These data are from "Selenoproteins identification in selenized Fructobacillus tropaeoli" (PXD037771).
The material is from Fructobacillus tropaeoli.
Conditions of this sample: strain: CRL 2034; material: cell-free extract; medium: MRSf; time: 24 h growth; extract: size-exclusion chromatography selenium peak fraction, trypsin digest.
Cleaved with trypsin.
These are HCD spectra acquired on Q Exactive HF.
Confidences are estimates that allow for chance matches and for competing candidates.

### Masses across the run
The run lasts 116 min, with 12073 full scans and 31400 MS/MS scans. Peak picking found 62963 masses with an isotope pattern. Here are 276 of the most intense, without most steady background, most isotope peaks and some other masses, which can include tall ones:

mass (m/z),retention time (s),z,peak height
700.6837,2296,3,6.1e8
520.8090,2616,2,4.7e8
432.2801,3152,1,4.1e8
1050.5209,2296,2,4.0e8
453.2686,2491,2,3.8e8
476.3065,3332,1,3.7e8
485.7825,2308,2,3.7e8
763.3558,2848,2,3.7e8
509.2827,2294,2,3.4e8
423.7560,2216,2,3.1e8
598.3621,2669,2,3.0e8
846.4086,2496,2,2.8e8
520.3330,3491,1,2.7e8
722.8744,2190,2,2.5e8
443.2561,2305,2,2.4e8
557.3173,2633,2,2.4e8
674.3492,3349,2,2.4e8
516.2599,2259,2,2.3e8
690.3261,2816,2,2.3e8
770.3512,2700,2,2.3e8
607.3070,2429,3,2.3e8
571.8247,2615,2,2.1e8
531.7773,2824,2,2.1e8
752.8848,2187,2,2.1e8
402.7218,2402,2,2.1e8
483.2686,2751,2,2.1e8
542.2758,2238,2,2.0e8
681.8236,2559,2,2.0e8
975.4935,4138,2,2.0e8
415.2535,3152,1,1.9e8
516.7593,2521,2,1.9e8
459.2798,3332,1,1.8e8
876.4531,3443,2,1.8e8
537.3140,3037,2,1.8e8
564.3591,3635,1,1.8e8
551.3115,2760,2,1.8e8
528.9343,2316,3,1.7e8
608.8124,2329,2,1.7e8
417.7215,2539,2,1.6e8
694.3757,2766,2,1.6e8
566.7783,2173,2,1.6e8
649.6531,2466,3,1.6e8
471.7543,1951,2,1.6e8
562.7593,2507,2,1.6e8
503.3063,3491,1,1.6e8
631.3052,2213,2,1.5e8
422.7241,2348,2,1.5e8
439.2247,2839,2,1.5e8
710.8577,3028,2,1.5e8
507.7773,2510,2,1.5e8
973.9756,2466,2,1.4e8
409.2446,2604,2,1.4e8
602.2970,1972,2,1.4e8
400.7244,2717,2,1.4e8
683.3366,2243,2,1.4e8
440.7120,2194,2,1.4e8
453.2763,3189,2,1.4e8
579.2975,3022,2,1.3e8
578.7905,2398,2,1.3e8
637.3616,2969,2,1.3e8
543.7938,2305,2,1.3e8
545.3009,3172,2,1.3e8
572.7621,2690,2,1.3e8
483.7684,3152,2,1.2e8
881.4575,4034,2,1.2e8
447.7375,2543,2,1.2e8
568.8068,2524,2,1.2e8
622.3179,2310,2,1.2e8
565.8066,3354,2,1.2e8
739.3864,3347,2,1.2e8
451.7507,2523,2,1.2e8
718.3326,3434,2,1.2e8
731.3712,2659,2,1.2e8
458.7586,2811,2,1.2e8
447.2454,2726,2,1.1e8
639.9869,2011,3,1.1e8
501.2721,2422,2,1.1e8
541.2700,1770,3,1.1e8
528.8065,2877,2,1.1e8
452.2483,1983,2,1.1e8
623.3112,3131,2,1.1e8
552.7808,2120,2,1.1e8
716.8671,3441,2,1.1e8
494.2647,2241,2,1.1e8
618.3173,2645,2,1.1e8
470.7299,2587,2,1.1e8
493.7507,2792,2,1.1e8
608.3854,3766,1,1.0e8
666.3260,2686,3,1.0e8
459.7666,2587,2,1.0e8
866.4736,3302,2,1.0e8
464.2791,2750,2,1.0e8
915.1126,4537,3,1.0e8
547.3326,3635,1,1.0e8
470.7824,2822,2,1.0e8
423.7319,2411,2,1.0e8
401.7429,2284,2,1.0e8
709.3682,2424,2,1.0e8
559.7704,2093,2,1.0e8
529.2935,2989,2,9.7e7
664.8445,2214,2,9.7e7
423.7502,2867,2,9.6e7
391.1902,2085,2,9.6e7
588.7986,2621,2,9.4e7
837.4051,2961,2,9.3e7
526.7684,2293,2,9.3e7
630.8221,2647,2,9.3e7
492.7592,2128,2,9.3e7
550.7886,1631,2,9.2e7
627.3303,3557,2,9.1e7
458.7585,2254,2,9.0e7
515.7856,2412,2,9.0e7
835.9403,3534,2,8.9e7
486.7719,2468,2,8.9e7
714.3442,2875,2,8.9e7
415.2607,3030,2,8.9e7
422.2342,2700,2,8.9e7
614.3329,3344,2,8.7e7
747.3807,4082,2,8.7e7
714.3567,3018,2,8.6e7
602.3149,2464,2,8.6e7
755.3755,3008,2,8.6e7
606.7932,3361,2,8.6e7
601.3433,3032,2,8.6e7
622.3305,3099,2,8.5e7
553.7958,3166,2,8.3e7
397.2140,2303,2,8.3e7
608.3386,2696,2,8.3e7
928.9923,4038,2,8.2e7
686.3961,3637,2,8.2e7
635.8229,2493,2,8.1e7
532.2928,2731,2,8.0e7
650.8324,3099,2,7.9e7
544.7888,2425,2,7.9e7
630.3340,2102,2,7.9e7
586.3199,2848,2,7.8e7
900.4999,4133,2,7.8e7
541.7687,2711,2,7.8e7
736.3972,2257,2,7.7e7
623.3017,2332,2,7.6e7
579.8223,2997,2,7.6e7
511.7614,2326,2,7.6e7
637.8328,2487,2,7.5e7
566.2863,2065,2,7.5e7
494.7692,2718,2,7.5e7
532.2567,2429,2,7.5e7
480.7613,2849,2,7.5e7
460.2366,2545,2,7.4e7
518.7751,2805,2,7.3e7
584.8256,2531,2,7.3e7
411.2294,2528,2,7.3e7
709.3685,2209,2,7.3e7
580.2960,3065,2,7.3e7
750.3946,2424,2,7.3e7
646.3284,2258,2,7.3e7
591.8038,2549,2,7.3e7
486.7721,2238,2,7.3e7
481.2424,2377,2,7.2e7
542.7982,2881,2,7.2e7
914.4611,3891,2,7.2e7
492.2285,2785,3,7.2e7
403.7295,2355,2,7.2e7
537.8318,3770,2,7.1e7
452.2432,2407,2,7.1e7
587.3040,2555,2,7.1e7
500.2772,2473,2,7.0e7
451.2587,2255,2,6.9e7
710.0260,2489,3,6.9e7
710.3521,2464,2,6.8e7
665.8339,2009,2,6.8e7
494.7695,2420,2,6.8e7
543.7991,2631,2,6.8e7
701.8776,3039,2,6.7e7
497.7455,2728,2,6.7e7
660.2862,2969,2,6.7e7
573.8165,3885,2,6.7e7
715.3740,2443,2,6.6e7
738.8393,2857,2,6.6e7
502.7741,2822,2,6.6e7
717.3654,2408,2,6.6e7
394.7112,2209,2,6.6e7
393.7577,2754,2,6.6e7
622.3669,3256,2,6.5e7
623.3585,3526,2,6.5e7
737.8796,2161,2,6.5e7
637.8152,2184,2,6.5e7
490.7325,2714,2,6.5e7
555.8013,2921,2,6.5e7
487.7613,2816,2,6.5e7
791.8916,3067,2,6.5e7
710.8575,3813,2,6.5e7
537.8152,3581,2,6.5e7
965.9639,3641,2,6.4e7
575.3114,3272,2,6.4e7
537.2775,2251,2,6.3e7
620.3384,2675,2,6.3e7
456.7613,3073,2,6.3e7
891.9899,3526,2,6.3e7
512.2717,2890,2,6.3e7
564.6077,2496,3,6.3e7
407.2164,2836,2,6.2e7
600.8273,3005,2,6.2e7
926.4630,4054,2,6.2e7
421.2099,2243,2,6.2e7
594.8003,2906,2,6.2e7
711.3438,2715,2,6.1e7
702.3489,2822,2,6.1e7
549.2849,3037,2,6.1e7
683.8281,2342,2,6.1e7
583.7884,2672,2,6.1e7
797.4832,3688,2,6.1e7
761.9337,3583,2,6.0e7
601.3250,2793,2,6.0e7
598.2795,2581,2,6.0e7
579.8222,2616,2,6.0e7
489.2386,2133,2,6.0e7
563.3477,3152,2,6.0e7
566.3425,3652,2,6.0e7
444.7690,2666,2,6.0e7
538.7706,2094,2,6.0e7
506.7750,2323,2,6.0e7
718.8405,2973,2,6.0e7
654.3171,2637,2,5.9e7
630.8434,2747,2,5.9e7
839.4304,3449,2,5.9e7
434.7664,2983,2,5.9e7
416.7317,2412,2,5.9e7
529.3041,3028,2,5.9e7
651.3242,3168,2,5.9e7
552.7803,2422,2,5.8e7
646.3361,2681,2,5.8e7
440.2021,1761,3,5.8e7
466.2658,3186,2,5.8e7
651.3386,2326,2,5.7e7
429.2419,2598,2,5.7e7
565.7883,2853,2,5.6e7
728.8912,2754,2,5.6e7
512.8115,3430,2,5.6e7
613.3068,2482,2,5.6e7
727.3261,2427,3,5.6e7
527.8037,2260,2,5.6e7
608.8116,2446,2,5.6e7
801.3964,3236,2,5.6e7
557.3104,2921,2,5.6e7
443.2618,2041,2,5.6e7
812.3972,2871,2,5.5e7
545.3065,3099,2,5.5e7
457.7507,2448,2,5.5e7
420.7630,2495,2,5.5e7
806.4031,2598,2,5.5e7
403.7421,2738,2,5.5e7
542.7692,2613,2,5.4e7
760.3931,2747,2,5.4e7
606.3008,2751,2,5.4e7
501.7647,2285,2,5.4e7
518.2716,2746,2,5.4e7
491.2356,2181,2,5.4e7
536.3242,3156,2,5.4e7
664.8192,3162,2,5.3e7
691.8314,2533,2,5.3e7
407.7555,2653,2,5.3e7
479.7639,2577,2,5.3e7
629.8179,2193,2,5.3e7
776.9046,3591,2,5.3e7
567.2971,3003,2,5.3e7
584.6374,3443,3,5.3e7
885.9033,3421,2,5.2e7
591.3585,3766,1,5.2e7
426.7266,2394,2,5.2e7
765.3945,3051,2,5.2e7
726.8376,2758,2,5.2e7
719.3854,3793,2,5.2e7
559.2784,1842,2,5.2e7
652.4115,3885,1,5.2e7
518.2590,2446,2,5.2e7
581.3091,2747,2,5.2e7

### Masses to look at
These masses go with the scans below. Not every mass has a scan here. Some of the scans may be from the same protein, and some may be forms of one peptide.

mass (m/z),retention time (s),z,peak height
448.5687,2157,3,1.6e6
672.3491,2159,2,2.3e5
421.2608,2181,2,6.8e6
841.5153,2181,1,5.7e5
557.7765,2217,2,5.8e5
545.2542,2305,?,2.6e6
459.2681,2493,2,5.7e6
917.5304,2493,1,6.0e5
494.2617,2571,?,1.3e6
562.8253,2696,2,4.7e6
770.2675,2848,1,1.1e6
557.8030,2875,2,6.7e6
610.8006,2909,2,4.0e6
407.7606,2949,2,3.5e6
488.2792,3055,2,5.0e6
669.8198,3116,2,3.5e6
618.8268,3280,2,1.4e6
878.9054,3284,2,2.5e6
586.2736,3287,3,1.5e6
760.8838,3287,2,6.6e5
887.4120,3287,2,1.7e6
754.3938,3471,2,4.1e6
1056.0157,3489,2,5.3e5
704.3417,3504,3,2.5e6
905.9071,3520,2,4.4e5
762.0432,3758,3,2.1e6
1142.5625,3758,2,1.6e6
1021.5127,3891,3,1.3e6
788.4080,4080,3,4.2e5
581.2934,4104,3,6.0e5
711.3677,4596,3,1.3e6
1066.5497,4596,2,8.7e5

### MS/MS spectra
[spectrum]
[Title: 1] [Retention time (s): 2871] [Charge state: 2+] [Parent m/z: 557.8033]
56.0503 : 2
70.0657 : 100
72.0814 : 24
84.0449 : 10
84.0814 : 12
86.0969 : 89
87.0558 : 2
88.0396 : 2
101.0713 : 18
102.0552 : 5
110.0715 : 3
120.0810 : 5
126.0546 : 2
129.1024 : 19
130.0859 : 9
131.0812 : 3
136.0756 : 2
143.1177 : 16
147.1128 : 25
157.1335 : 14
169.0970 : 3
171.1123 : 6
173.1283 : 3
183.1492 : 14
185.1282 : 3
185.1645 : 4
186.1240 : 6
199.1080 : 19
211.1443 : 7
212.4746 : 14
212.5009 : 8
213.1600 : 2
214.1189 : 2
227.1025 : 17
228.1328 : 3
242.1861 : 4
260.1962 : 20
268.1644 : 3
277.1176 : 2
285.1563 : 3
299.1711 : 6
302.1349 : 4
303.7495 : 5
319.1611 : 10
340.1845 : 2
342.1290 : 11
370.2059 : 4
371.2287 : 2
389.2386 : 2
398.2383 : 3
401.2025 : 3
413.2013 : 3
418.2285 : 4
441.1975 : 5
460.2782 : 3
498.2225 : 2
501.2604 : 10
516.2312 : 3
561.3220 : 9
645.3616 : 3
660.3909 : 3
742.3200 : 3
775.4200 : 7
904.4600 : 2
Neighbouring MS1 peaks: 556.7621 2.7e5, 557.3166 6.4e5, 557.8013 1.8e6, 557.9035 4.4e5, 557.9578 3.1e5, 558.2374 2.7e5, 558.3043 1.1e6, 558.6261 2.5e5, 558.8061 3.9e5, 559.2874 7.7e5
Sequence: LPEDVTAEIK, secure, 99%
Protein: D-alanine--D-alanine ligase (ddl, A0ABM9MTG1)
Marked peaks: 70.07 is Imm-P, 72.08 is Imm-V, 84.04 is Imm-E-H2O, 84.08 is Imm-K-NH3, 86.10 is Imm-L/I, 88.04 is Imm-D, 102.06 is Imm-E, 129.10 is y1-H2O, 130.09 is y1-NH3, 147.11 is y1, 183.15 is a2, 199.11 is int. PE-CO, 211.14 is b2, 227.10 is int. PE, 242.19 is y2-H2O, 260.20 is y2, 302.13 is int. TAE, 340.18 is b3, 342.13 is int. PED, 371.23 is y3-H2O, 389.24 is y3, 401.20 is int. VTAE, 441.20 is int. PEDV, 460.28 is y4, 501.26 is y9(2+), 561.32 is y5, 660.39 is y6, 775.42 is y7, 904.46 is y8

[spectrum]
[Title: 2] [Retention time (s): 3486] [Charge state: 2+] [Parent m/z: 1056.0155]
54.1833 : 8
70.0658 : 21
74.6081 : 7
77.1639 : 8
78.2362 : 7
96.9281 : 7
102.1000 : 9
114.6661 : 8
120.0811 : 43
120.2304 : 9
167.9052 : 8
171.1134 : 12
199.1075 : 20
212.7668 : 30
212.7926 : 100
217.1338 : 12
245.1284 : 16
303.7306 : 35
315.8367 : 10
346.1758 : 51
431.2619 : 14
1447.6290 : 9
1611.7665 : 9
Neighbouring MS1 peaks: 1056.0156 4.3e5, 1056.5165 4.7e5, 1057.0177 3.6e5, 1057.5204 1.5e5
Sequence: TPFIGNQVSYNMLNQEQK, uncertain, 60% or none of these, uncertain, 40%
Protein: L-glyceraldehyde 3-phosphate reductase (FTRO_0012120, A0A3F3H0L1), if the peptide is right
Marked peaks: 70.07 is Imm-P, 120.08 is Imm-F, 171.11 is a2, 199.11 is b2, 346.18 is b3

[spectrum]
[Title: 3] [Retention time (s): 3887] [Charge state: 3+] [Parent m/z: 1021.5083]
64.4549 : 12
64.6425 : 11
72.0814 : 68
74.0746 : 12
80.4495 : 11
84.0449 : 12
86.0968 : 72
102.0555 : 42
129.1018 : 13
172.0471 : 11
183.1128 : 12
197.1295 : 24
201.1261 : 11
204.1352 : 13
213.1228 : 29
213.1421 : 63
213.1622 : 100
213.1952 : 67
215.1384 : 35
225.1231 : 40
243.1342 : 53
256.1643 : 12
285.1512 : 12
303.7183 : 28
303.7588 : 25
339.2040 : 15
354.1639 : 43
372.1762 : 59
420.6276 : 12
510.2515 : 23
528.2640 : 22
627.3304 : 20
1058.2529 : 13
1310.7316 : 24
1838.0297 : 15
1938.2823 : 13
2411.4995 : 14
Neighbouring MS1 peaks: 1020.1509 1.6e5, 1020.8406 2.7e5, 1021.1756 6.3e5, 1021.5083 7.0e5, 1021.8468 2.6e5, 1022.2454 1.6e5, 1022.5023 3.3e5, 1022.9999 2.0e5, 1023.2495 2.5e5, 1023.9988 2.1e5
Sequence: ELEVGVIGNDDILVSEIGAHQVPDQGGDGK selected as M+2, uncertain, 40% or ELEVGVIGN(deam)DDILVSEIGAHQVPDQGGDGK selected as M+1, outside chance, 10% or none of these, uncertain, 50%
A deamidated peptide is hard to tell from a heavier isotope of the unmodified one.
Protein: D-alanine--D-alanine ligase (ddl, A0ABM9MTG1), if the peptide is right
Marked peaks, taking the likeliest candidate: 72.08 is Imm-V, 84.04 is Imm-E-H2O, 86.10 is Imm-L/I, 102.06 is a1, 129.10 is y1-H2O, 197.13 is int. VP, 204.14 is y2, 215.14 is a2, 225.12 is b2-H2O, 243.13 is b2, 256.16 is int. VGV, 354.16 is b3-H2O, 372.18 is b3, 510.25 is b5-H2O, 528.26 is b5, 627.33 is b6

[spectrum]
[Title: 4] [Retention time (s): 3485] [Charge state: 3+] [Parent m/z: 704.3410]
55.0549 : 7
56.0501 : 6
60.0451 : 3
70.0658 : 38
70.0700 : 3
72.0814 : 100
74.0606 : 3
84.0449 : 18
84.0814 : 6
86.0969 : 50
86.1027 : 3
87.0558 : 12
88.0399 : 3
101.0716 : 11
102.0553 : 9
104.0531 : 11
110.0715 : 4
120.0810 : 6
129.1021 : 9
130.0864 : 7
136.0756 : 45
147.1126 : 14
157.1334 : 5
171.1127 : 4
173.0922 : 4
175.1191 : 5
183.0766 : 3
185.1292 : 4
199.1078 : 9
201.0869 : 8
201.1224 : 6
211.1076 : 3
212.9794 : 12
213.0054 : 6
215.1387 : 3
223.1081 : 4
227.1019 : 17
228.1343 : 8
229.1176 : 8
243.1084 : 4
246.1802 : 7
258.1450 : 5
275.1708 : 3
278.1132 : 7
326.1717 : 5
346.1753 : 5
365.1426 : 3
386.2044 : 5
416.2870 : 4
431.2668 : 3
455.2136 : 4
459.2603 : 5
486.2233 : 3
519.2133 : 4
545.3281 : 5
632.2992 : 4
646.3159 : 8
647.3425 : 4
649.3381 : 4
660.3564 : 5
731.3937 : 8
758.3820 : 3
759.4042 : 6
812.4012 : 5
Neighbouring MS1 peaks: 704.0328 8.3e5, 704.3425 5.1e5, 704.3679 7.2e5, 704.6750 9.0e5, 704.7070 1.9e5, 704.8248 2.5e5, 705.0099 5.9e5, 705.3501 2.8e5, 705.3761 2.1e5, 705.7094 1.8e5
Sequence: TPFIGNQVSYNMLNQEQK, uncertain, 60% or none of these, uncertain, 40%
Protein: L-glyceraldehyde 3-phosphate reductase (FTRO_0012120, A0A3F3H0L1), if the peptide is right
Marked peaks: 60.05 is Imm-S, 70.07 is Imm-P, 72.08 is Imm-V, 74.06 is y1(2+), 84.04 is Imm-E-H2O, 84.08 is Imm-K-NH3, 86.10 is Imm-L/I, 87.06 is Imm-N, 101.07 is Imm-Q, 102.06 is Imm-E, 104.05 is Imm-M, 120.08 is Imm-F, 129.10 is y1-H2O, 130.09 is y1-NH3, 136.08 is Imm-Y, 147.11 is y1, 171.11 is a2, 199.11 is b2, 228.13 is int. QV, 243.11 is int. NQ, 258.15 is y2-NH3, 275.17 is y2, 278.11 is int. YN, 346.18 is b3, 365.14 is int. SYN, 386.20 is y3-H2O, 431.27 is a4, 459.26 is b4, 646.32 is y5, 758.38 is b7, 759.40 is y6

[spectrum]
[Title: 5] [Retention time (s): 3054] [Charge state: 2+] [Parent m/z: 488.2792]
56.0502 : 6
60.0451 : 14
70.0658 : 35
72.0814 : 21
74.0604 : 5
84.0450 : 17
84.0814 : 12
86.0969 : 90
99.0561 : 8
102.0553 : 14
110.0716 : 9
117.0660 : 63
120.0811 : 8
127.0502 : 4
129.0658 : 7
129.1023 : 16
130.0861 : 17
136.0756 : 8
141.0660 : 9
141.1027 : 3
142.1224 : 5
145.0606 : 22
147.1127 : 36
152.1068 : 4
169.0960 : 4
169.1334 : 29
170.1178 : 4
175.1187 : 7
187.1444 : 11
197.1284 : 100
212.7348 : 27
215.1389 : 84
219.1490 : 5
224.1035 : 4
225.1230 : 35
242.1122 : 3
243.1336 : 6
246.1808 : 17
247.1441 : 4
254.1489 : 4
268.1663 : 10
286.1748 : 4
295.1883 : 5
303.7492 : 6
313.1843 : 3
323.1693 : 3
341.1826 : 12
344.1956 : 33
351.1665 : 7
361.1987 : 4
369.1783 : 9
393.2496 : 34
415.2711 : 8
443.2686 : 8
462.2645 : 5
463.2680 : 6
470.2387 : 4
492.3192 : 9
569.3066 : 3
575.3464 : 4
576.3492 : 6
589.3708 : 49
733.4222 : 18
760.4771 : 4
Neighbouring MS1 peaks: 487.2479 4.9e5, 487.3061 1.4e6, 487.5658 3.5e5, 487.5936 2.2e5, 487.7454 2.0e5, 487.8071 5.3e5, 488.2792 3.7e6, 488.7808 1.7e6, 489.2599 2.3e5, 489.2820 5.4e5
Sequence: ELGSPVFVK, secure, 99%
Protein: D-alanine--D-alanine ligase (ddl, A0ABM9MTG1)
Marked peaks: 60.05 is Imm-S, 70.07 is Imm-P, 72.08 is Imm-V, 84.05 is Imm-E-H2O, 84.08 is Imm-K-NH3, 86.10 is Imm-L/I, 102.06 is a1, 117.07 is int. GS-CO, 120.08 is Imm-F, 127.05 is int. GS-H2O, 129.10 is y1-H2O, 130.09 is y1-NH3, 145.06 is int. GS, 147.11 is y1, 169.13 is int. PV-CO, 197.13 is int. PV, 215.14 is a2, 219.15 is int. VF-CO, 224.10 is int. GSP-H2O, 225.12 is b2-H2O, 242.11 is int. GSP, 243.13 is b2, 246.18 is y2, 247.14 is int. VF, 295.19 is y5(2+), 341.18 is int. GSPV, 344.20 is int. PVF, 369.18 is b4-H2O, 393.25 is y3, 492.32 is y4, 589.37 is y5, 733.42 is y7

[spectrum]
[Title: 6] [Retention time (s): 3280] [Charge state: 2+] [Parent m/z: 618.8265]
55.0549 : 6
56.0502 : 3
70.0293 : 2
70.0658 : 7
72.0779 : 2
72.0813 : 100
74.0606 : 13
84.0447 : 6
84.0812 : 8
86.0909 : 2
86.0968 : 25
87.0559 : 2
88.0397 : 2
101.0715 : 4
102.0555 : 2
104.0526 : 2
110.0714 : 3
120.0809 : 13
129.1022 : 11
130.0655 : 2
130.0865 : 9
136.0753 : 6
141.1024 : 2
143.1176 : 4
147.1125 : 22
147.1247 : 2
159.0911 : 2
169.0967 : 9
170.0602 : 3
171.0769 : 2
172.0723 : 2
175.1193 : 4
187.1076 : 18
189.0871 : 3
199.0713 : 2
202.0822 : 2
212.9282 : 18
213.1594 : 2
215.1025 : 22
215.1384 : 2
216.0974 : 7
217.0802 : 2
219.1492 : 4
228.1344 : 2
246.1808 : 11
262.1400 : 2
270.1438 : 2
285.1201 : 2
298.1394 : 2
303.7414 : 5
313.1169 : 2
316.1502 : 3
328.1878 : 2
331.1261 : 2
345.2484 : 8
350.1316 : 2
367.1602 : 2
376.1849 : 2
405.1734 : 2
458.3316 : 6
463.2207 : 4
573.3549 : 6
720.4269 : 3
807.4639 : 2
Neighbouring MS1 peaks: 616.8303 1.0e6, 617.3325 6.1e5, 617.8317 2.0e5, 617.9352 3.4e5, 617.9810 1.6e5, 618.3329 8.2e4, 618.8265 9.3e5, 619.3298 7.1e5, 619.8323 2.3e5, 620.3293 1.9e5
Sequence: VDTNSFDIVVK, secure, 99%
Protein: DUF4097 domain-containing protein (FTRO_0050400, A0A3F3H3L1)
Marked peaks: 72.08 is Imm-V, 74.06 is Imm-T, 84.08 is Imm-K-NH3, 86.10 is Imm-L/I, 87.06 is Imm-N, 88.04 is Imm-D, 120.08 is Imm-F, 129.10 is y1-H2O, 130.09 is y1-NH3, 147.11 is y1, 187.11 is a2, 189.09 is int. DT-CO, 199.07 is int. DT-H2O, 202.08 is int. NS, 213.16 is int. IV, 215.10 is b2, 216.10 is int. TN, 217.08 is int. DT, 246.18 is y2, 298.14 is b3-H2O, 316.15 is b3, 328.19 is int. DIV, 331.13 is int. DTN, 345.25 is y3, 350.13 is int. SFD, 376.18 is int. FDI, 458.33 is y4, 463.22 is int. SFDI, 573.35 is y5, 720.43 is y6, 807.46 is y7

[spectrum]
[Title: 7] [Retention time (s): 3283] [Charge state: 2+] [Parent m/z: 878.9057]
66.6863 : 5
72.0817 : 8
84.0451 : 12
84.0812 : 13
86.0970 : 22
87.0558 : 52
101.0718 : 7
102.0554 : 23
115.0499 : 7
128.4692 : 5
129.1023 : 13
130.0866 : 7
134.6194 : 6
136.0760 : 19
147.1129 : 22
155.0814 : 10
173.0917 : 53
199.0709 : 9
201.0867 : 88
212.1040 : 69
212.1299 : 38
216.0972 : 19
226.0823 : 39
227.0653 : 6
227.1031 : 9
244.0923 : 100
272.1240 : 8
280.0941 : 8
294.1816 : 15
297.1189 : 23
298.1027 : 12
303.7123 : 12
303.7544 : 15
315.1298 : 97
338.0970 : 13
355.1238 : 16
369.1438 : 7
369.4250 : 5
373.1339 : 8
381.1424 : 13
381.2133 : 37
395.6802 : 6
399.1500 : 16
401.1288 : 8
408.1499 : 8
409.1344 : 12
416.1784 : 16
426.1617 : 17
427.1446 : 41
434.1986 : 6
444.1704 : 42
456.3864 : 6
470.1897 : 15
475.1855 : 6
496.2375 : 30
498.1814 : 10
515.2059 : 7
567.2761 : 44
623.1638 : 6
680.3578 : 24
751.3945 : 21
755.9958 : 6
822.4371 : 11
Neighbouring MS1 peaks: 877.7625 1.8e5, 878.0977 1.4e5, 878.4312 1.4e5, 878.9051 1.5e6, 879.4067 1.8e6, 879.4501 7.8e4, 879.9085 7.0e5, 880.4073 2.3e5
Sequence: AENEAEYQAALADSFK, secure, 99%
Protein: D-alanine--D-alanine ligase (ddl, A0ABM9MTG1)
Marked peaks: 84.05 is Imm-E-H2O, 84.08 is Imm-K-NH3, 86.10 is Imm-L/I, 87.06 is Imm-N, 101.07 is Imm-Q, 102.06 is Imm-E, 129.10 is y1-H2O, 130.09 is y1-NH3, 136.08 is Imm-Y, 147.11 is y1, 173.09 is a2, 201.09 is b2, 216.10 is int. EN-CO, 226.08 is int. EN-H2O, 244.09 is int. EN, 294.18 is y2, 297.12 is b3-H2O, 298.10 is b3-NH3, 315.13 is b3, 355.12 is int. ENE-H2O, 373.13 is int. ENE, 381.21 is y3, 416.18 is a4, 426.16 is b4-H2O, 427.14 is b4-NH3, 444.17 is b4, 496.24 is y4, 498.18 is b5-NH3, 515.21 is b5, 567.28 is y5, 680.36 is y6, 751.39 is y7, 822.44 is y8

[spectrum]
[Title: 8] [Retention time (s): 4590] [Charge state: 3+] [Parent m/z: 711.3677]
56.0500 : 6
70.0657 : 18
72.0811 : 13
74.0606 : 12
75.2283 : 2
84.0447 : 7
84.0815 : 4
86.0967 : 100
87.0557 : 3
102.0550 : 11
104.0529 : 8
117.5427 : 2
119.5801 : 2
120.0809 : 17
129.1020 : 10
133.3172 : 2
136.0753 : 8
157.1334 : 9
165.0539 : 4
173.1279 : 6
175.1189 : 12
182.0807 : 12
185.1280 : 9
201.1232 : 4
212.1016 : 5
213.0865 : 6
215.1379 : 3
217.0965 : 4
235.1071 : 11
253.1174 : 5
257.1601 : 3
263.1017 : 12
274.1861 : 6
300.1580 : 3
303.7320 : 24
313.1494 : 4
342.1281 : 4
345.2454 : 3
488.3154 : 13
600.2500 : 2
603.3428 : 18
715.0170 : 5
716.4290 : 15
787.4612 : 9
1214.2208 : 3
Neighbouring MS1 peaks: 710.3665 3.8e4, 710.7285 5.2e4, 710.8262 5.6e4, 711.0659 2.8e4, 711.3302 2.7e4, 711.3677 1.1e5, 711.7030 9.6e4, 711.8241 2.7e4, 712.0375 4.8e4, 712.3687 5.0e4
Sequence: FDPNTNLEETALALDTLVR, probable, 90%
Protein: L-glyceraldehyde 3-phosphate reductase (FTRO_0012120, A0A3F3H0L1)
Marked peaks: 70.07 is Imm-P, 72.08 is Imm-V, 74.06 is Imm-T, 84.04 is Imm-E-H2O, 86.10 is Imm-L/I, 87.06 is Imm-N, 102.06 is Imm-E, 120.08 is Imm-F, 157.13 is int. AL-CO, 175.12 is y1, 185.13 is int. AL, 212.10 is int. PN, 213.09 is int. DP, 215.14 is int. TL, 235.11 is a2, 257.16 is y2-NH3, 263.10 is b2, 274.19 is y2, 313.15 is int. PNT, 488.32 is y4, 603.34 is y5, 716.43 is y6, 787.46 is y7

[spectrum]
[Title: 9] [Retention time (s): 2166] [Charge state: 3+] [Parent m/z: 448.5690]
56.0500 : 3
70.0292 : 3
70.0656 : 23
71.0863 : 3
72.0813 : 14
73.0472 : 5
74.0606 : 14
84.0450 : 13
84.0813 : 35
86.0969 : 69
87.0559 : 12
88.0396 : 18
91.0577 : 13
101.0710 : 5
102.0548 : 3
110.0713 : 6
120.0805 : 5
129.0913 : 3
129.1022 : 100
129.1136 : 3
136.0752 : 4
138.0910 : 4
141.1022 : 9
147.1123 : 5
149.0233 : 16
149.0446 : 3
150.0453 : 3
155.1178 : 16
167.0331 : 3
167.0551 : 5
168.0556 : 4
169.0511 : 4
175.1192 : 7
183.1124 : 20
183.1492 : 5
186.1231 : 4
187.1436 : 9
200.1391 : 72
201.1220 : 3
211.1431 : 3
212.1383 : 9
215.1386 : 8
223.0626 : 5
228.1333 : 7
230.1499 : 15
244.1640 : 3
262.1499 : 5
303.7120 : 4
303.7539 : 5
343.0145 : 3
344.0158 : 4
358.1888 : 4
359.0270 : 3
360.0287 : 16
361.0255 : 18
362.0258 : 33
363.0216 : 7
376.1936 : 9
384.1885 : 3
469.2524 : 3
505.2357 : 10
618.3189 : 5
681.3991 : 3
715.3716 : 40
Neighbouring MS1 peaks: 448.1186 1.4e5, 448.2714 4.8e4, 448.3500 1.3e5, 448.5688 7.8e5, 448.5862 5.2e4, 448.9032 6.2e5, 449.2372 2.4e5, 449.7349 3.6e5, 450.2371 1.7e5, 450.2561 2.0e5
Sequence: NLGDTKPLENSR, secure, 99%
Protein: L-glyceraldehyde 3-phosphate reductase (FTRO_0012120, A0A3F3H0L1)
Marked peaks: 70.07 is Imm-P, 74.06 is Imm-T, 84.05 is Imm-E-H2O, 84.08 is Imm-K-NH3, 86.10 is Imm-L/I, 87.06 is a1, 88.04 is Imm-D, 102.05 is Imm-E, 129.11 is Imm-R, 175.12 is y1, 200.14 is a2, 228.13 is b2, 262.15 is y2, 358.19 is y6(2+), 376.19 is y3, 505.24 is y4, 618.32 is y5, 715.37 is y6

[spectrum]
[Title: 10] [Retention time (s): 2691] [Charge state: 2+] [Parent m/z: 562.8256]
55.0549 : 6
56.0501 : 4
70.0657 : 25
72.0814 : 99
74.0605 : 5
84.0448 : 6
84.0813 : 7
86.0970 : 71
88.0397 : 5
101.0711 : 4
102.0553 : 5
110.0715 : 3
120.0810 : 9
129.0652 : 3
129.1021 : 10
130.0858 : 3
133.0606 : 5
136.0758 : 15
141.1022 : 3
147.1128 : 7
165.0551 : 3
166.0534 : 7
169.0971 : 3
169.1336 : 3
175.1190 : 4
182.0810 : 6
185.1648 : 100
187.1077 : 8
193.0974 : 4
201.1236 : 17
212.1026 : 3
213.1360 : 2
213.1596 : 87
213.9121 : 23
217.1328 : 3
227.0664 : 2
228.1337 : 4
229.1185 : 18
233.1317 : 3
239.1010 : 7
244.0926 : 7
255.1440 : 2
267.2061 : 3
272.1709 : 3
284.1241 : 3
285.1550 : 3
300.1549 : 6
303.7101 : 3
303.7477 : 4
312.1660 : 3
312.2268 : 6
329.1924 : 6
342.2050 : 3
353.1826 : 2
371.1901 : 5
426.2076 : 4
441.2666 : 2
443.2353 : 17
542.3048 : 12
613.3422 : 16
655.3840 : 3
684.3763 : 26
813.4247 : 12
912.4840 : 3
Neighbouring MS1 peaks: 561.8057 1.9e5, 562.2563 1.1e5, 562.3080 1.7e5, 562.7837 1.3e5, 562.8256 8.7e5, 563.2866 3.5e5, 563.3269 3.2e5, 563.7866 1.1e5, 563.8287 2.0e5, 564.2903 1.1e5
Sequence: VLVEAAVNGPR, secure, 99%
Protein: D-alanine--D-alanine ligase (ddl, A0ABM9MTG1)
Marked peaks: 70.07 is Imm-P, 72.08 is Imm-V, 84.04 is Imm-E-H2O, 86.10 is Imm-L/I, 102.06 is Imm-E, 175.12 is y1, 185.16 is a2, 201.12 is int. VE-CO, 213.16 is b2, 229.12 is int. VE, 255.14 is y2-NH3, 272.17 is y2, 285.16 is int. AVN, 300.15 is int. VEA, 312.17 is y3-NH3, 312.23 is b3, 329.19 is y3, 371.19 is int. VEAA, 426.21 is y4-NH3, 441.27 is b4, 443.24 is y4, 542.30 is y5, 613.34 is y6, 684.38 is y7, 813.42 is y8, 912.48 is y9

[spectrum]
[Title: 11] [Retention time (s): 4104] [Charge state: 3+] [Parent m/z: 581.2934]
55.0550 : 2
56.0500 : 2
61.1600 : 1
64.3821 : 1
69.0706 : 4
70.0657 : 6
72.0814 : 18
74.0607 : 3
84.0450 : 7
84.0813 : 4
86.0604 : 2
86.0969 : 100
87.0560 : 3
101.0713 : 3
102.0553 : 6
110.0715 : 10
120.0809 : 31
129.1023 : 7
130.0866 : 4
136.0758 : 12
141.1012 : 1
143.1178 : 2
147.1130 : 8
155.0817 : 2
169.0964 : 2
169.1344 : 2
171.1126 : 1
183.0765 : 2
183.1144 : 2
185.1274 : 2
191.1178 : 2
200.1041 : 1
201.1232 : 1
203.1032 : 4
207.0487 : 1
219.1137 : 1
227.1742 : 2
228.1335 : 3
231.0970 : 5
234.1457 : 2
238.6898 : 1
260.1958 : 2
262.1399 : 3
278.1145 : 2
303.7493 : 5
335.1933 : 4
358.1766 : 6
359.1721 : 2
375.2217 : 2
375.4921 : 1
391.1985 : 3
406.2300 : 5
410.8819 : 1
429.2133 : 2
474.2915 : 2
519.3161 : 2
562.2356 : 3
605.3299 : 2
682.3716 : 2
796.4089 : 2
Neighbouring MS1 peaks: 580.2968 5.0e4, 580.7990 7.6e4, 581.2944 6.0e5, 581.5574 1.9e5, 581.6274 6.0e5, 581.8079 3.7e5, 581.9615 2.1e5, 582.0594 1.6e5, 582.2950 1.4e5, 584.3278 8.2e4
Sequence: TEMDTAAIINYLATSK, secure, 99%
Protein: 2,3,4,5-tetrahydropyridine-2,6-dicarboxylate N-acetyltransferase (dapH, A0ABM9MML2)
Marked peaks: 74.06 is y1(2+), 84.05 is Imm-E-H2O, 84.08 is Imm-K-NH3, 86.10 is Imm-L/I, 87.06 is Imm-N, 102.06 is Imm-E, 129.10 is y1-H2O, 130.09 is y1-NH3, 136.08 is Imm-Y, 147.11 is y1, 185.13 is int. AI, 203.10 is a2, 227.17 is int. II, 228.13 is int. IN, 231.10 is b2, 234.15 is y2, 278.11 is int. NY, 335.19 is y3, 391.20 is int. INY, 406.23 is y4, 519.32 is y5, 682.37 is y6, 796.41 is y7

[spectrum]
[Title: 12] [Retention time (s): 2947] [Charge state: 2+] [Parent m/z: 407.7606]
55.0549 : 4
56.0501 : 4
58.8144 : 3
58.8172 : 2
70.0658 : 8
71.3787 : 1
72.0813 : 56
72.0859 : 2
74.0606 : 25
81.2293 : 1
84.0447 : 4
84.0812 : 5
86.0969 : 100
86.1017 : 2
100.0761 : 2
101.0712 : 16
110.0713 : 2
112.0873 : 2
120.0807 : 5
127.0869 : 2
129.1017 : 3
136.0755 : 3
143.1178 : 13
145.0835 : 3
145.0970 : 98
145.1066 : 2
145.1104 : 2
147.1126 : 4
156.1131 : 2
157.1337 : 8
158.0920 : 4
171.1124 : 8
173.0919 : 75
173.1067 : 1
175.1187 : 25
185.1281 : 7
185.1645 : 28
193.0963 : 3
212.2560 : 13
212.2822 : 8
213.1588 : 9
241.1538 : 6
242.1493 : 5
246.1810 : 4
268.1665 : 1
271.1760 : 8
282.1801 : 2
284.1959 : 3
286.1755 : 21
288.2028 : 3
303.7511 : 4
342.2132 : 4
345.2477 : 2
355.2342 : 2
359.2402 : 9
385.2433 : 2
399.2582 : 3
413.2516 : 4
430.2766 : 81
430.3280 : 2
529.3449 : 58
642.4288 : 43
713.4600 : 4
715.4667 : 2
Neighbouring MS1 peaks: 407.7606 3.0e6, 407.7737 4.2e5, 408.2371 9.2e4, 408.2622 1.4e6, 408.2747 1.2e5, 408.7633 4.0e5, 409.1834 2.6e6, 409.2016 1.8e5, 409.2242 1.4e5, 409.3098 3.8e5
Sequence: TALVAALR, secure, 99%
Protein: 2,3,4,5-tetrahydropyridine-2,6-dicarboxylate N-acetyltransferase (dapH, A0ABM9MML2)
Marked peaks: 72.08 is Imm-V, 74.06 is a1, 86.10 is Imm-L/I, 112.09 is Imm-R-NH3, 143.12 is int. VA-CO, 145.10 is a2, 157.13 is int. AL-CO, 158.09 is y1-NH3, 171.11 is int. VA, 173.09 is b2, 175.12 is y1, 185.13 is int. AL, 185.16 is int. LV-CO, 213.16 is int. LV, 242.15 is int. VAA, 268.17 is b3-H2O, 271.18 is y2-NH3, 284.20 is int. ALV, 286.18 is b3, 288.20 is y2, 342.21 is y3-NH3, 355.23 is int. ALVA, 359.24 is y3, 385.24 is b4, 413.25 is y4-NH3, 430.28 is y4, 529.34 is y5, 642.43 is y6, 713.46 is y7

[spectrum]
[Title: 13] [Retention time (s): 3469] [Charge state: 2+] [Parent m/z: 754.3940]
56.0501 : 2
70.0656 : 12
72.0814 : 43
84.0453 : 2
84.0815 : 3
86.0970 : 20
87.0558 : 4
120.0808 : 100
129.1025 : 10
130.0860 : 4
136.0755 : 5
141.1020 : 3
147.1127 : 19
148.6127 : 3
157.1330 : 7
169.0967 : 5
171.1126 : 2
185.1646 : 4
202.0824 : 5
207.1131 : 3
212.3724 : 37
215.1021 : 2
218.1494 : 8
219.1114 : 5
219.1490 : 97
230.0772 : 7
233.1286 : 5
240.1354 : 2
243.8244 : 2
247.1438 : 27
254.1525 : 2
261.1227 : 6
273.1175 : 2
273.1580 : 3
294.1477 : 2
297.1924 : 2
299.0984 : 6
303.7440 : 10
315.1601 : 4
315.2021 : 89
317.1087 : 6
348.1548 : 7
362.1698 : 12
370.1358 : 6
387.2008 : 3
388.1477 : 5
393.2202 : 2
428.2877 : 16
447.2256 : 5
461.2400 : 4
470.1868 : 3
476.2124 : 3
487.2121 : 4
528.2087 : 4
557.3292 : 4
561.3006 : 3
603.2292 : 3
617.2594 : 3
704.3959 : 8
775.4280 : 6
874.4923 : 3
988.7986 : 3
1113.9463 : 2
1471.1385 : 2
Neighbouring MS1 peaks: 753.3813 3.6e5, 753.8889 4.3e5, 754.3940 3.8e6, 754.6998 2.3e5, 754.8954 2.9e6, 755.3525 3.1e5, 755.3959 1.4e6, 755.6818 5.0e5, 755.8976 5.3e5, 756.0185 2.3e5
Sequence: FVDNSAVAFEIPAK, secure, 99%
Protein: D-alanine--D-alanine ligase (ddl, A0ABM9MTG1)
Marked peaks: 70.07 is Imm-P, 72.08 is Imm-V, 84.05 is Imm-E-H2O, 84.08 is Imm-K-NH3, 86.10 is Imm-L/I, 87.06 is Imm-N, 120.08 is Imm-F, 129.10 is y1-H2O, 130.09 is y1-NH3, 141.10 is int. PA-CO, 147.11 is y1, 169.10 is int. PA, 171.11 is int. AV, 202.08 is int. NS, 215.10 is int. VD, 218.15 is y2, 219.11 is int. AF, 219.15 is a2, 230.08 is int. DN, 247.14 is b2, 273.12 is int. NSA, 297.19 is y3-H2O, 299.10 is int. DNS-H2O, 315.20 is y3, 317.11 is int. DNS, 348.15 is int. AFE, 362.17 is b3, 388.15 is int. DNSA, 428.29 is y4, 447.23 is int. VAFE, 461.24 is int. AFEI, 476.21 is b4, 557.33 is y5, 617.26 is b6-NH3, 704.40 is y6, 775.43 is y7

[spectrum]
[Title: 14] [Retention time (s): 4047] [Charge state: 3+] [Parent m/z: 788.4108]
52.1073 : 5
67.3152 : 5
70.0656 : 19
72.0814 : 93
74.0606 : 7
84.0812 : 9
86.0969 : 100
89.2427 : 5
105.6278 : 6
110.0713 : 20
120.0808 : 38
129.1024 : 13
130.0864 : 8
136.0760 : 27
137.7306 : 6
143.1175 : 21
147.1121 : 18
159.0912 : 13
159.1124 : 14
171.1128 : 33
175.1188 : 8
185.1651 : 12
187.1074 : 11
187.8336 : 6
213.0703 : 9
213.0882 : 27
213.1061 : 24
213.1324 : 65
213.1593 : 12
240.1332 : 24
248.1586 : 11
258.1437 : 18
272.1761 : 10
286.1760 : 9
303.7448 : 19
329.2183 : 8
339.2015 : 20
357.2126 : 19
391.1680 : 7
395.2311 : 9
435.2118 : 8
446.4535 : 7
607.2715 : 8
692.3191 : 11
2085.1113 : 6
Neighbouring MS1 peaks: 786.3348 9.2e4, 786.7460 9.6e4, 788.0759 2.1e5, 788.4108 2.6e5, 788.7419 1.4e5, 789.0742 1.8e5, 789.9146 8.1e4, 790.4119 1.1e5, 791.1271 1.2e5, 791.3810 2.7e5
Sequence: VASVVIGTSSVDHLMDNLEFTK selected as M+1, favoured, 80% or none of these, outside chance, 20%
Protein: L-glyceraldehyde 3-phosphate reductase (FTRO_0012120, A0A3F3H0L1), if the peptide is right
Marked peaks: 72.08 is Imm-V, 74.06 is y1(2+), 84.08 is Imm-K-NH3, 86.10 is Imm-L/I, 110.07 is Imm-H, 120.08 is Imm-F, 129.10 is y1-H2O, 130.09 is y1-NH3, 143.12 is a2, 147.11 is y1, 159.11 is int. SV-CO, 171.11 is b2, 185.17 is int. VI-CO, 187.11 is int. SV, 213.16 is int. VI, 240.13 is b3-H2O, 248.16 is y2, 258.14 is b3, 286.18 is int. SVV, 329.22 is a4, 339.20 is b4-H2O, 357.21 is b4, 395.23 is y3

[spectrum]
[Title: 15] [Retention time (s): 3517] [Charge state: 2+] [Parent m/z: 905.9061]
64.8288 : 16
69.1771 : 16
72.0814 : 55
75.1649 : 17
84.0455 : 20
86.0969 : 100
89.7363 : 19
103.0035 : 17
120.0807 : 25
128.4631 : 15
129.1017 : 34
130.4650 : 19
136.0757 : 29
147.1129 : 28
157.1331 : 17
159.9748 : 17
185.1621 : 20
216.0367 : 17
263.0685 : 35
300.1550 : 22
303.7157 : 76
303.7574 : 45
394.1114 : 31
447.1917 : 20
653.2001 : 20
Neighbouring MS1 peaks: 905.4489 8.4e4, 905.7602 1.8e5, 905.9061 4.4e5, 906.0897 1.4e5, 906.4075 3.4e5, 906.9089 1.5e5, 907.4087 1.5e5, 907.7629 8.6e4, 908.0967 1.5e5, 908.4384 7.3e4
Sequence: LADM(ox)MVQYGFEAYEK, uncertain, 50% or LADMM(ox)VQYGFEAYEK, outside chance, 10% or none of these, uncertain, 40%
Too few site-determining ions to place the modification firmly.
Protein: D-alanine--D-alanine ligase (ddl, A0ABM9MTG1), if the peptide is right
Marked peaks, taking the likeliest candidate: 72.08 is Imm-V, 84.05 is Imm-E-H2O, 86.10 is Imm-L/I, 120.08 is Imm-F, 129.10 is y1-H2O, 136.08 is Imm-Y, 147.11 is y1, 157.13 is a2, 263.07 is int. DM(ox), 300.16 is b3, 394.11 is int. DM(ox)M, 447.19 is b4

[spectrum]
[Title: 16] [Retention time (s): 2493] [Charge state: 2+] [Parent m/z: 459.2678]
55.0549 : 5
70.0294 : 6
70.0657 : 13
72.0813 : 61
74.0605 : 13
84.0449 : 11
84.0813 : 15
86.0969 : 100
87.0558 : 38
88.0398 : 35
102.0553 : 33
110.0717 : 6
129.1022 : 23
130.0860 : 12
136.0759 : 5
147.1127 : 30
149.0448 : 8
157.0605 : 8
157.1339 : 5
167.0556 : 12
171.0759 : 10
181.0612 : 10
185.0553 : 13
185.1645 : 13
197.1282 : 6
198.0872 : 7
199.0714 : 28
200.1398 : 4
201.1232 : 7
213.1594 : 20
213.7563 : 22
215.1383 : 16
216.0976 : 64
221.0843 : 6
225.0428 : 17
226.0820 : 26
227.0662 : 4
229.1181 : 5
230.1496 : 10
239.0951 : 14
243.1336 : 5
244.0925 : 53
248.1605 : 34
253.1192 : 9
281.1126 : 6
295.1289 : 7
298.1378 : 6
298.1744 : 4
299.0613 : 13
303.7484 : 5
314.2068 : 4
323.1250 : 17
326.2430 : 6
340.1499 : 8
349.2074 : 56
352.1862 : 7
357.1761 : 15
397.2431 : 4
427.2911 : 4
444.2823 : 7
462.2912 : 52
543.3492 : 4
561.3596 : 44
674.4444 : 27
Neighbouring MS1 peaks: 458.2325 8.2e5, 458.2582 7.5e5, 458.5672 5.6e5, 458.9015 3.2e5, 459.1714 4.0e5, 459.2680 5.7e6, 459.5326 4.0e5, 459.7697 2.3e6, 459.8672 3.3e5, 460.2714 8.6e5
Sequence: NELVITTK, secure, 99%
Protein: L-glyceraldehyde 3-phosphate reductase (FTRO_0012120, A0A3F3H0L1)
Marked peaks: 72.08 is Imm-V, 74.06 is Imm-T, 84.04 is Imm-E-H2O, 84.08 is Imm-K-NH3, 86.10 is Imm-L/I, 87.06 is a1, 102.06 is Imm-E, 129.10 is y1-H2O, 130.09 is y1-NH3, 147.11 is y1, 185.16 is int. LV-CO, 197.13 is int. IT-H2O, 213.16 is int. LV, 215.14 is int. IT, 216.10 is a2, 226.08 is b2-H2O, 227.07 is b2-NH3, 230.15 is y2-H2O, 243.13 is int. EL, 244.09 is b2, 248.16 is y2, 314.21 is int. VIT, 326.24 is int. LVI, 340.15 is b3-NH3, 349.21 is y3, 357.18 is b3, 427.29 is int. LVIT, 444.28 is y4-H2O, 462.29 is y4, 543.35 is y5-H2O, 561.36 is y5, 674.44 is y6

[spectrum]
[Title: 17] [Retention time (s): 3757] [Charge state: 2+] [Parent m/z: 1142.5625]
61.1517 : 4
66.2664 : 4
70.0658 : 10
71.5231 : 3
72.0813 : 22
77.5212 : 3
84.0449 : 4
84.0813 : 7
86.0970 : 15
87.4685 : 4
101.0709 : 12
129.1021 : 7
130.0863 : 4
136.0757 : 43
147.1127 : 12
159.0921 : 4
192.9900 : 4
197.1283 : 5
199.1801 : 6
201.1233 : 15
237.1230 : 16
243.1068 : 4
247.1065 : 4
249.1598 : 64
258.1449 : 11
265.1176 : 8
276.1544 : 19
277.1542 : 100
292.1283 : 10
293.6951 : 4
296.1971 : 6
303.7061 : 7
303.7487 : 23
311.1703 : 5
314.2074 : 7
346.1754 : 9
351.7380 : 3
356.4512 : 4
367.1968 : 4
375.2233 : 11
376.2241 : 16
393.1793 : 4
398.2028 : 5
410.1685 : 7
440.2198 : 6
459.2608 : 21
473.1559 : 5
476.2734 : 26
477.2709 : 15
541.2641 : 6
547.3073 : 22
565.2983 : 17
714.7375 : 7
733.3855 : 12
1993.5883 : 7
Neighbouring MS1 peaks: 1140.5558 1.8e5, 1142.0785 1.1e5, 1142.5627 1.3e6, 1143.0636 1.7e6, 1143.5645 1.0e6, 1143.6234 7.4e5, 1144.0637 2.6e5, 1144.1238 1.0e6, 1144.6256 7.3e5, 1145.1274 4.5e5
Sequence: YLVTYQNDDQPLTWATVEK, secure, 99%
Protein: D-alanine--D-alanine ligase (ddl, A0ABM9MTG1)
Marked peaks: 70.07 is Imm-P, 72.08 is Imm-V, 84.04 is Imm-E-H2O, 84.08 is Imm-K-NH3, 86.10 is Imm-L/I, 101.07 is Imm-Q, 129.10 is y1-H2O, 130.09 is y1-NH3, 136.08 is Imm-Y, 147.11 is y1, 159.09 is Imm-W, 201.12 is int. VT, 237.12 is int. TY-CO, 243.11 is int. QN, 247.11 is int. TY-H2O, 249.16 is a2, 258.14 is y2-H2O, 265.12 is int. TY, 276.15 is y2, 277.15 is b2, 292.13 is int. YQ, 296.20 is int. LVT-H2O, 314.21 is int. LVT, 375.22 is y3, 376.22 is b3, 393.18 is int. TYQ, 459.26 is b4-H2O, 476.27 is y4, 477.27 is b4, 547.31 is y5, 733.39 is y6

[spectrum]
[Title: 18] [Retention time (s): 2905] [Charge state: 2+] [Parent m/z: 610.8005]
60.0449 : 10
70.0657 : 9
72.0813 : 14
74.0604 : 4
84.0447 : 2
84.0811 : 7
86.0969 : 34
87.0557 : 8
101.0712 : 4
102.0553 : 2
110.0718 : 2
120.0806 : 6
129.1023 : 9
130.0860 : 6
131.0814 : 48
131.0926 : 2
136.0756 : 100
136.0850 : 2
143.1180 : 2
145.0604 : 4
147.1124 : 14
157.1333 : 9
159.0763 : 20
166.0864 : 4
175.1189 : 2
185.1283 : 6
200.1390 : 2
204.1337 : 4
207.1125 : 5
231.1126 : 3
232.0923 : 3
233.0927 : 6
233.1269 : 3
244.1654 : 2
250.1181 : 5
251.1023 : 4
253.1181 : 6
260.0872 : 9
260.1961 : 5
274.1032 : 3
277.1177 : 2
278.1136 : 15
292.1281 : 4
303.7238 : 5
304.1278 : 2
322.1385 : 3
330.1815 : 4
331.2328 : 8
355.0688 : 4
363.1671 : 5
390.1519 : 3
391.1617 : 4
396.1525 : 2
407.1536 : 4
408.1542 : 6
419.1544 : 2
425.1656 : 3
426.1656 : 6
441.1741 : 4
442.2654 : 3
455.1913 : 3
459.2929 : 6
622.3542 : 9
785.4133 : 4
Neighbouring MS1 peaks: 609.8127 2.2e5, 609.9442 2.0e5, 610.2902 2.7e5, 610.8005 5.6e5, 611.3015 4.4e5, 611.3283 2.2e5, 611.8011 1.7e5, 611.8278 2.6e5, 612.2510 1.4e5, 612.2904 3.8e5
Sequence: SAYNYYQALK, secure, 99%
Protein: D-alanine--D-alanine ligase (ddl, A0ABM9MTG1)
Marked peaks: 60.04 is a1, 84.04 is Imm-Q-NH3, 84.08 is Imm-K-NH3, 86.10 is Imm-L/I, 87.06 is Imm-N, 101.07 is Imm-Q, 129.10 is y1-H2O, 130.09 is y1-NH3, 131.08 is a2, 136.08 is Imm-Y, 147.11 is y1, 157.13 is int. AL-CO, 159.08 is b2, 185.13 is int. AL, 250.12 is int. YN-CO, 260.20 is y2, 278.11 is int. YN, 292.13 is int. YQ, 304.13 is b3-H2O, 322.14 is b3, 331.23 is y3, 363.17 is int. YQA, 419.15 is b4-NH3, 441.17 is int. YNY, 442.27 is y4-NH3, 455.19 is int. YYQ, 459.29 is y4, 622.35 is y5, 785.41 is y6

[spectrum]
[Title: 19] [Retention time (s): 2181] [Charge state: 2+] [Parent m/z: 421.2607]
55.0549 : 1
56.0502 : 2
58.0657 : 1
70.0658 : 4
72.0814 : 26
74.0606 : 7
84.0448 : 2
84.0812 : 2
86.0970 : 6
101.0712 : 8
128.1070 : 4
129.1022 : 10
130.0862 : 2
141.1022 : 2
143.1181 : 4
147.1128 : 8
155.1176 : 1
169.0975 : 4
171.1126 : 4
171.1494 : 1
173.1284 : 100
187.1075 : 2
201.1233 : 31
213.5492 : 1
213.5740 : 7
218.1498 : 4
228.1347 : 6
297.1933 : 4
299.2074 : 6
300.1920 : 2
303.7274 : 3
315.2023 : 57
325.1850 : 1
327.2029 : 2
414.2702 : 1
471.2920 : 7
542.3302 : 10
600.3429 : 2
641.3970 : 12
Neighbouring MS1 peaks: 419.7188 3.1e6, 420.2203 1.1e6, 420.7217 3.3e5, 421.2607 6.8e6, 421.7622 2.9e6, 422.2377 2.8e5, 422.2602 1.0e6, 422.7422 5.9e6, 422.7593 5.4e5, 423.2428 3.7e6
Sequence: TVVAGVPAK, secure, 99%
Protein: 2,3,4,5-tetrahydropyridine-2,6-dicarboxylate N-acetyltransferase (dapH, A0ABM9MML2)
Marked peaks: 70.07 is Imm-P, 72.08 is Imm-V, 74.06 is a1, 84.08 is Imm-K-NH3, 129.10 is y1-H2O, 130.09 is y1-NH3, 141.10 is int. PA-CO, 143.12 is int. VA-CO, 147.11 is y1, 169.10 is int. PA, 171.11 is int. VA, 173.13 is a2, 201.12 is b2, 218.15 is y2, 228.13 is int. VAG, 297.19 is y3-H2O, 300.19 is b3, 315.20 is y3, 325.19 is int. AGVP, 327.20 is int. VVAG, 414.27 is y4, 471.29 is y5, 542.33 is y6, 641.40 is y7

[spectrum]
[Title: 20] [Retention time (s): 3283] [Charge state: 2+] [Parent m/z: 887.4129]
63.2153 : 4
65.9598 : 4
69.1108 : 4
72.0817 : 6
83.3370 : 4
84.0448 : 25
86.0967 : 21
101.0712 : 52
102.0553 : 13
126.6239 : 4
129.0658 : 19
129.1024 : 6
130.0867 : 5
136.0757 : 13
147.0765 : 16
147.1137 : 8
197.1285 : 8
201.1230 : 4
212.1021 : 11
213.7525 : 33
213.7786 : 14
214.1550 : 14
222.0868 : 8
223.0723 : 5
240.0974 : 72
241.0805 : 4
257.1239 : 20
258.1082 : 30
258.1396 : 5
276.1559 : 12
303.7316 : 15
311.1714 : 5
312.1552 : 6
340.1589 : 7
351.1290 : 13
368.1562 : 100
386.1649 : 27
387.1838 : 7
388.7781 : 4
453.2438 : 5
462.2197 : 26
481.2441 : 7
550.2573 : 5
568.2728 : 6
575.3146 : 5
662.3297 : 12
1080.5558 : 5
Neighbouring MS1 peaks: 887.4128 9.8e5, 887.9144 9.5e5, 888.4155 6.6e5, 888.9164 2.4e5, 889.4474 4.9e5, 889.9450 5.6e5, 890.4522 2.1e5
Sequence: EQQISYSFESLGEEK, secure, 99%
Protein: D-alanine--D-alanine ligase (ddl, A0ABM9MTG1)
Marked peaks: 84.04 is Imm-E-H2O, 86.10 is Imm-L/I, 101.07 is Imm-Q, 102.06 is a1, 129.10 is y1-H2O, 130.09 is y1-NH3, 136.08 is Imm-Y, 147.11 is y1, 201.12 is int. IS, 240.10 is b2-H2O, 241.08 is b2-NH3, 257.12 is int. QQ, 258.11 is b2, 276.16 is y2, 368.16 is b3-H2O, 386.16 is b3, 387.18 is y3-H2O, 462.22 is y4, 481.24 is b4-H2O, 568.27 is b5-H2O, 575.31 is y5, 662.33 is y6

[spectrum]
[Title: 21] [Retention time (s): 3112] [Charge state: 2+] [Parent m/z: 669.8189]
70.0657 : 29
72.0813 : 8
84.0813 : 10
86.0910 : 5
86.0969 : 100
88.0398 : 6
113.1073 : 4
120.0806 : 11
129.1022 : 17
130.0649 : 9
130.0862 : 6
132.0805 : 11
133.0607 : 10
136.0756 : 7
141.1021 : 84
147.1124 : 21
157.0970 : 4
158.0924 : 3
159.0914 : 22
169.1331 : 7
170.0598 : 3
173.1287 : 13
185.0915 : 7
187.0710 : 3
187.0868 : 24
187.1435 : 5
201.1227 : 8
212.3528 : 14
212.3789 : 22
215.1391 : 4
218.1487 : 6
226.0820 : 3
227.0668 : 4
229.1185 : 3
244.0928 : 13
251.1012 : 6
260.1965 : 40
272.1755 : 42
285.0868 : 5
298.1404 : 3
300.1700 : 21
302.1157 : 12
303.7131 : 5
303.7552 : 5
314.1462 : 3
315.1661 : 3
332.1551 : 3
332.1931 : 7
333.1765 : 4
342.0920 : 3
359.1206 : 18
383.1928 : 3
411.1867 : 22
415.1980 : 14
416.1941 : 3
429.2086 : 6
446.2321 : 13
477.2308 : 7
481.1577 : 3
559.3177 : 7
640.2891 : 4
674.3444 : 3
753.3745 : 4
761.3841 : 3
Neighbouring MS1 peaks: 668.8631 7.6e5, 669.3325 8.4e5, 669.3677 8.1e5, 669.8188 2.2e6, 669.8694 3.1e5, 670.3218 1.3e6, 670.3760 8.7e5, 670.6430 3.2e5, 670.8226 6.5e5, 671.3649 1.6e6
Sequence: LWDYSDINNAK, secure, 99%
Protein: D-alanine--D-alanine ligase (ddl, A0ABM9MTG1)
Marked peaks: 84.08 is Imm-K-NH3, 86.10 is Imm-L/I, 88.04 is Imm-D, 129.10 is y1-H2O, 130.09 is y1-NH3, 136.08 is Imm-Y, 147.11 is y1, 159.09 is Imm-W, 201.12 is y2-NH3, 218.15 is y2, 272.18 is a2, 300.17 is b2, 315.17 is y3-NH3, 332.19 is y3, 415.20 is b3, 429.21 is y4-NH3, 446.23 is y4, 481.16 is int. DYSD, 559.32 is y5, 674.34 is y6, 761.38 is y7

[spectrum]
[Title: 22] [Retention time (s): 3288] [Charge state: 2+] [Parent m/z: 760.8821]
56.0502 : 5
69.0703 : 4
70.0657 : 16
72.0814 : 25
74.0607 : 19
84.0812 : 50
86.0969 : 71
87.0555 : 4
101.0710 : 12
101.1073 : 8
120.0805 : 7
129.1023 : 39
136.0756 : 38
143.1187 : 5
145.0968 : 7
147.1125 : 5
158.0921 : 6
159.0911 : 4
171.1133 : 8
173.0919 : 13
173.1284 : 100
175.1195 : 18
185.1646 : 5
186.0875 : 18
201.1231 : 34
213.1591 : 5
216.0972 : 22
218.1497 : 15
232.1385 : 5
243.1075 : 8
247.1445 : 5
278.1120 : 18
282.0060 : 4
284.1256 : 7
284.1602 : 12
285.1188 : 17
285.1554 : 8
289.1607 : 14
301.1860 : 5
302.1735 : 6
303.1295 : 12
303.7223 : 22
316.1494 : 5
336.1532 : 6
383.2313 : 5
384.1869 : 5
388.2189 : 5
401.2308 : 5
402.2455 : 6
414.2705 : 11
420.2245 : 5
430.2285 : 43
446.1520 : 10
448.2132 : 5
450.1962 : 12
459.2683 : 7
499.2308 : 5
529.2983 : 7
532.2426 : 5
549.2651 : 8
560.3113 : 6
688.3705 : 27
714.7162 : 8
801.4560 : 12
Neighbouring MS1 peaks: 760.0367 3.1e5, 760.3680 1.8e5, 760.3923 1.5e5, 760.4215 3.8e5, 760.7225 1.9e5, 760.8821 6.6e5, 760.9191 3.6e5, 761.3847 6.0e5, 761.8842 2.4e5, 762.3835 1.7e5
Sequence: IGAGSMIDM(ox)GAVLGGR, favoured, 70% or IGAGSM(ox)IDMGAVLGGR, outside chance, 20%
Too few site-determining ions to place the modification firmly.
Protein: 2,3,4,5-tetrahydropyridine-2,6-dicarboxylate N-acetyltransferase (dapH, A0ABM9MML2)
Marked peaks, taking the likeliest candidate: 72.08 is Imm-V, 86.10 is Imm-L/I, 143.12 is a2, 158.09 is y1-NH3, 171.11 is b2, 175.12 is y1, 232.14 is y2, 289.16 is y3, 402.25 is y4, 499.23 is b6-H2O

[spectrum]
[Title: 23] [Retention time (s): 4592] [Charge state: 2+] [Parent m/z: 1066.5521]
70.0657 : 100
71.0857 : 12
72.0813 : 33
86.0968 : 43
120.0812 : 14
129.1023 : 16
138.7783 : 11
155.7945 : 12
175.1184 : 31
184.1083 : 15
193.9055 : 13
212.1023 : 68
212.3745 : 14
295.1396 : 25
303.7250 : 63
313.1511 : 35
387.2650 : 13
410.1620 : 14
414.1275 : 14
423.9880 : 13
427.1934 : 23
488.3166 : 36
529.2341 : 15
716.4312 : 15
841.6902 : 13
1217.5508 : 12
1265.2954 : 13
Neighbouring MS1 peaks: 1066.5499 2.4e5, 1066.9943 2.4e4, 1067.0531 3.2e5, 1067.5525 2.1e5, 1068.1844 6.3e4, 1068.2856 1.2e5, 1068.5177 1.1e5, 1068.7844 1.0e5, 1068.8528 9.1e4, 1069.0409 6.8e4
The same neutral mass as scan 8, in a different charge state and at about the same time. Recurring here: that scan's y1, y4 and y6.
Sequence: FDPNTNLEETALALDTLVR, uncertain, 60% or none of these, uncertain, 40%
Protein: L-glyceraldehyde 3-phosphate reductase (FTRO_0012120, A0A3F3H0L1), if the peptide is right
Marked peaks: 70.07 is Imm-P, 72.08 is Imm-V, 86.10 is Imm-L/I, 120.08 is Imm-F, 175.12 is y1, 184.11 is int. PN-CO, 212.10 is int. PN, 295.14 is int. PNT-H2O, 313.15 is int. PNT, 387.27 is y3, 427.19 is int. PNTN, 488.32 is y4, 716.43 is y6

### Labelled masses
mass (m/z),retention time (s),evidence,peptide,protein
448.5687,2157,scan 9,NLGDTKPLENSR,L-glyceraldehyde 3-phosphate reductase (A0A3F3H0L1)
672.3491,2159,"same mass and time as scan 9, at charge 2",NLGDTKPLENSR,L-glyceraldehyde 3-phosphate reductase (A0A3F3H0L1)
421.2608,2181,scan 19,TVVAGVPAK,dapH
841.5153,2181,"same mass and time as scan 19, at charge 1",TVVAGVPAK,dapH
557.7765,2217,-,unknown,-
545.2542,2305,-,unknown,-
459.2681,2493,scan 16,NELVITTK,L-glyceraldehyde 3-phosphate reductase (A0A3F3H0L1)
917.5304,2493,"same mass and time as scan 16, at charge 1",NELVITTK,L-glyceraldehyde 3-phosphate reductase (A0A3F3H0L1)
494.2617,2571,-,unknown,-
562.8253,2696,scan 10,VLVEAAVNGPR,ddl
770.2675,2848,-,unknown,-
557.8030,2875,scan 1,LPEDVTAEIK,ddl
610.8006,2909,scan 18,SAYNYYQALK,ddl
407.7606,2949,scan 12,TALVAALR,dapH
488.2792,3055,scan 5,ELGSPVFVK,ddl
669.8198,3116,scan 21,LWDYSDINNAK,ddl
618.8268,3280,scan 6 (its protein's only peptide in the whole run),VDTNSFDIVVK,DUF4097 domain-containing protein (A0A3F3H3L1) (rests on one peptide)
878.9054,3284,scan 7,AENEAEYQAALADSFK,ddl
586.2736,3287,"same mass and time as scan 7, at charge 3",AENEAEYQAALADSFK,ddl
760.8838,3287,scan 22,IGAGSMIDM(ox)GAVLGGR (site uncertain),dapH
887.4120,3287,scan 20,EQQISYSFESLGEEK,ddl
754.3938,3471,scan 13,FVDNSAVAFEIPAK,ddl
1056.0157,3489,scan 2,TPFIGNQVSYNMLNQEQK (uncertain),"L-glyceraldehyde 3-phosphate reductase (A0A3F3H0L1), if the peptide is right"
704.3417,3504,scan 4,TPFIGNQVSYNMLNQEQK (uncertain),"L-glyceraldehyde 3-phosphate reductase (A0A3F3H0L1), if the peptide is right"
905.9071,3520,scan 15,LADM(ox)MVQYGFEAYEK (uncertain),"ddl, if the peptide is right"
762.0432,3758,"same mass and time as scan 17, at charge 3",YLVTYQNDDQPLTWATVEK,ddl
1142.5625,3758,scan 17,YLVTYQNDDQPLTWATVEK,ddl
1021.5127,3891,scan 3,ELEVGVIGNDDILVSEIGAHQVPDQGGDGK selected as M+2 (only a guess),"ddl, if the peptide is right"
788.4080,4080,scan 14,VASVVIGTSSVDHLMDNLEFTK selected as M+1 (uncertain),"L-glyceraldehyde 3-phosphate reductase (A0A3F3H0L1), if the peptide is right"
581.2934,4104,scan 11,TEMDTAAIINYLATSK,dapH
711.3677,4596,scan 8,FDPNTNLEETALALDTLVR,L-glyceraldehyde 3-phosphate reductase (A0A3F3H0L1)
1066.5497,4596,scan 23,FDPNTNLEETALALDTLVR (uncertain),"L-glyceraldehyde 3-phosphate reductase (A0A3F3H0L1), if the peptide is right"

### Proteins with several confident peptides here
- Scans 1, 5, 7, 10, 13, 17, 18, 20 and 21: 9 peptides of D-alanine--D-alanine ligase (ddl, A0ABM9MTG1). These scans cover residues 23-32, 153-180, 193-208, 213-223, 262-285, 333-343 and 359-373 of its 380 residues. Scans 3 and 15 may belong here too.
- Scans 8, 9 and 16: 3 peptides of L-glyceraldehyde 3-phosphate reductase (FTRO_0012120, A0A3F3H0L1). These scans cover residues 35-46, 90-97 and 140-158 of its 330 residues. Scans 2, 4, 14 and 23 may belong here too.
- Scans 11, 12, 19 and 22: 4 peptides of 2,3,4,5-tetrahydropyridine-2,6-dicarboxylate N-acetyltransferase (dapH, A0ABM9MML2). These scans cover residues 2-17, 124-139, 206-214 and 227-234 of its 236 residues.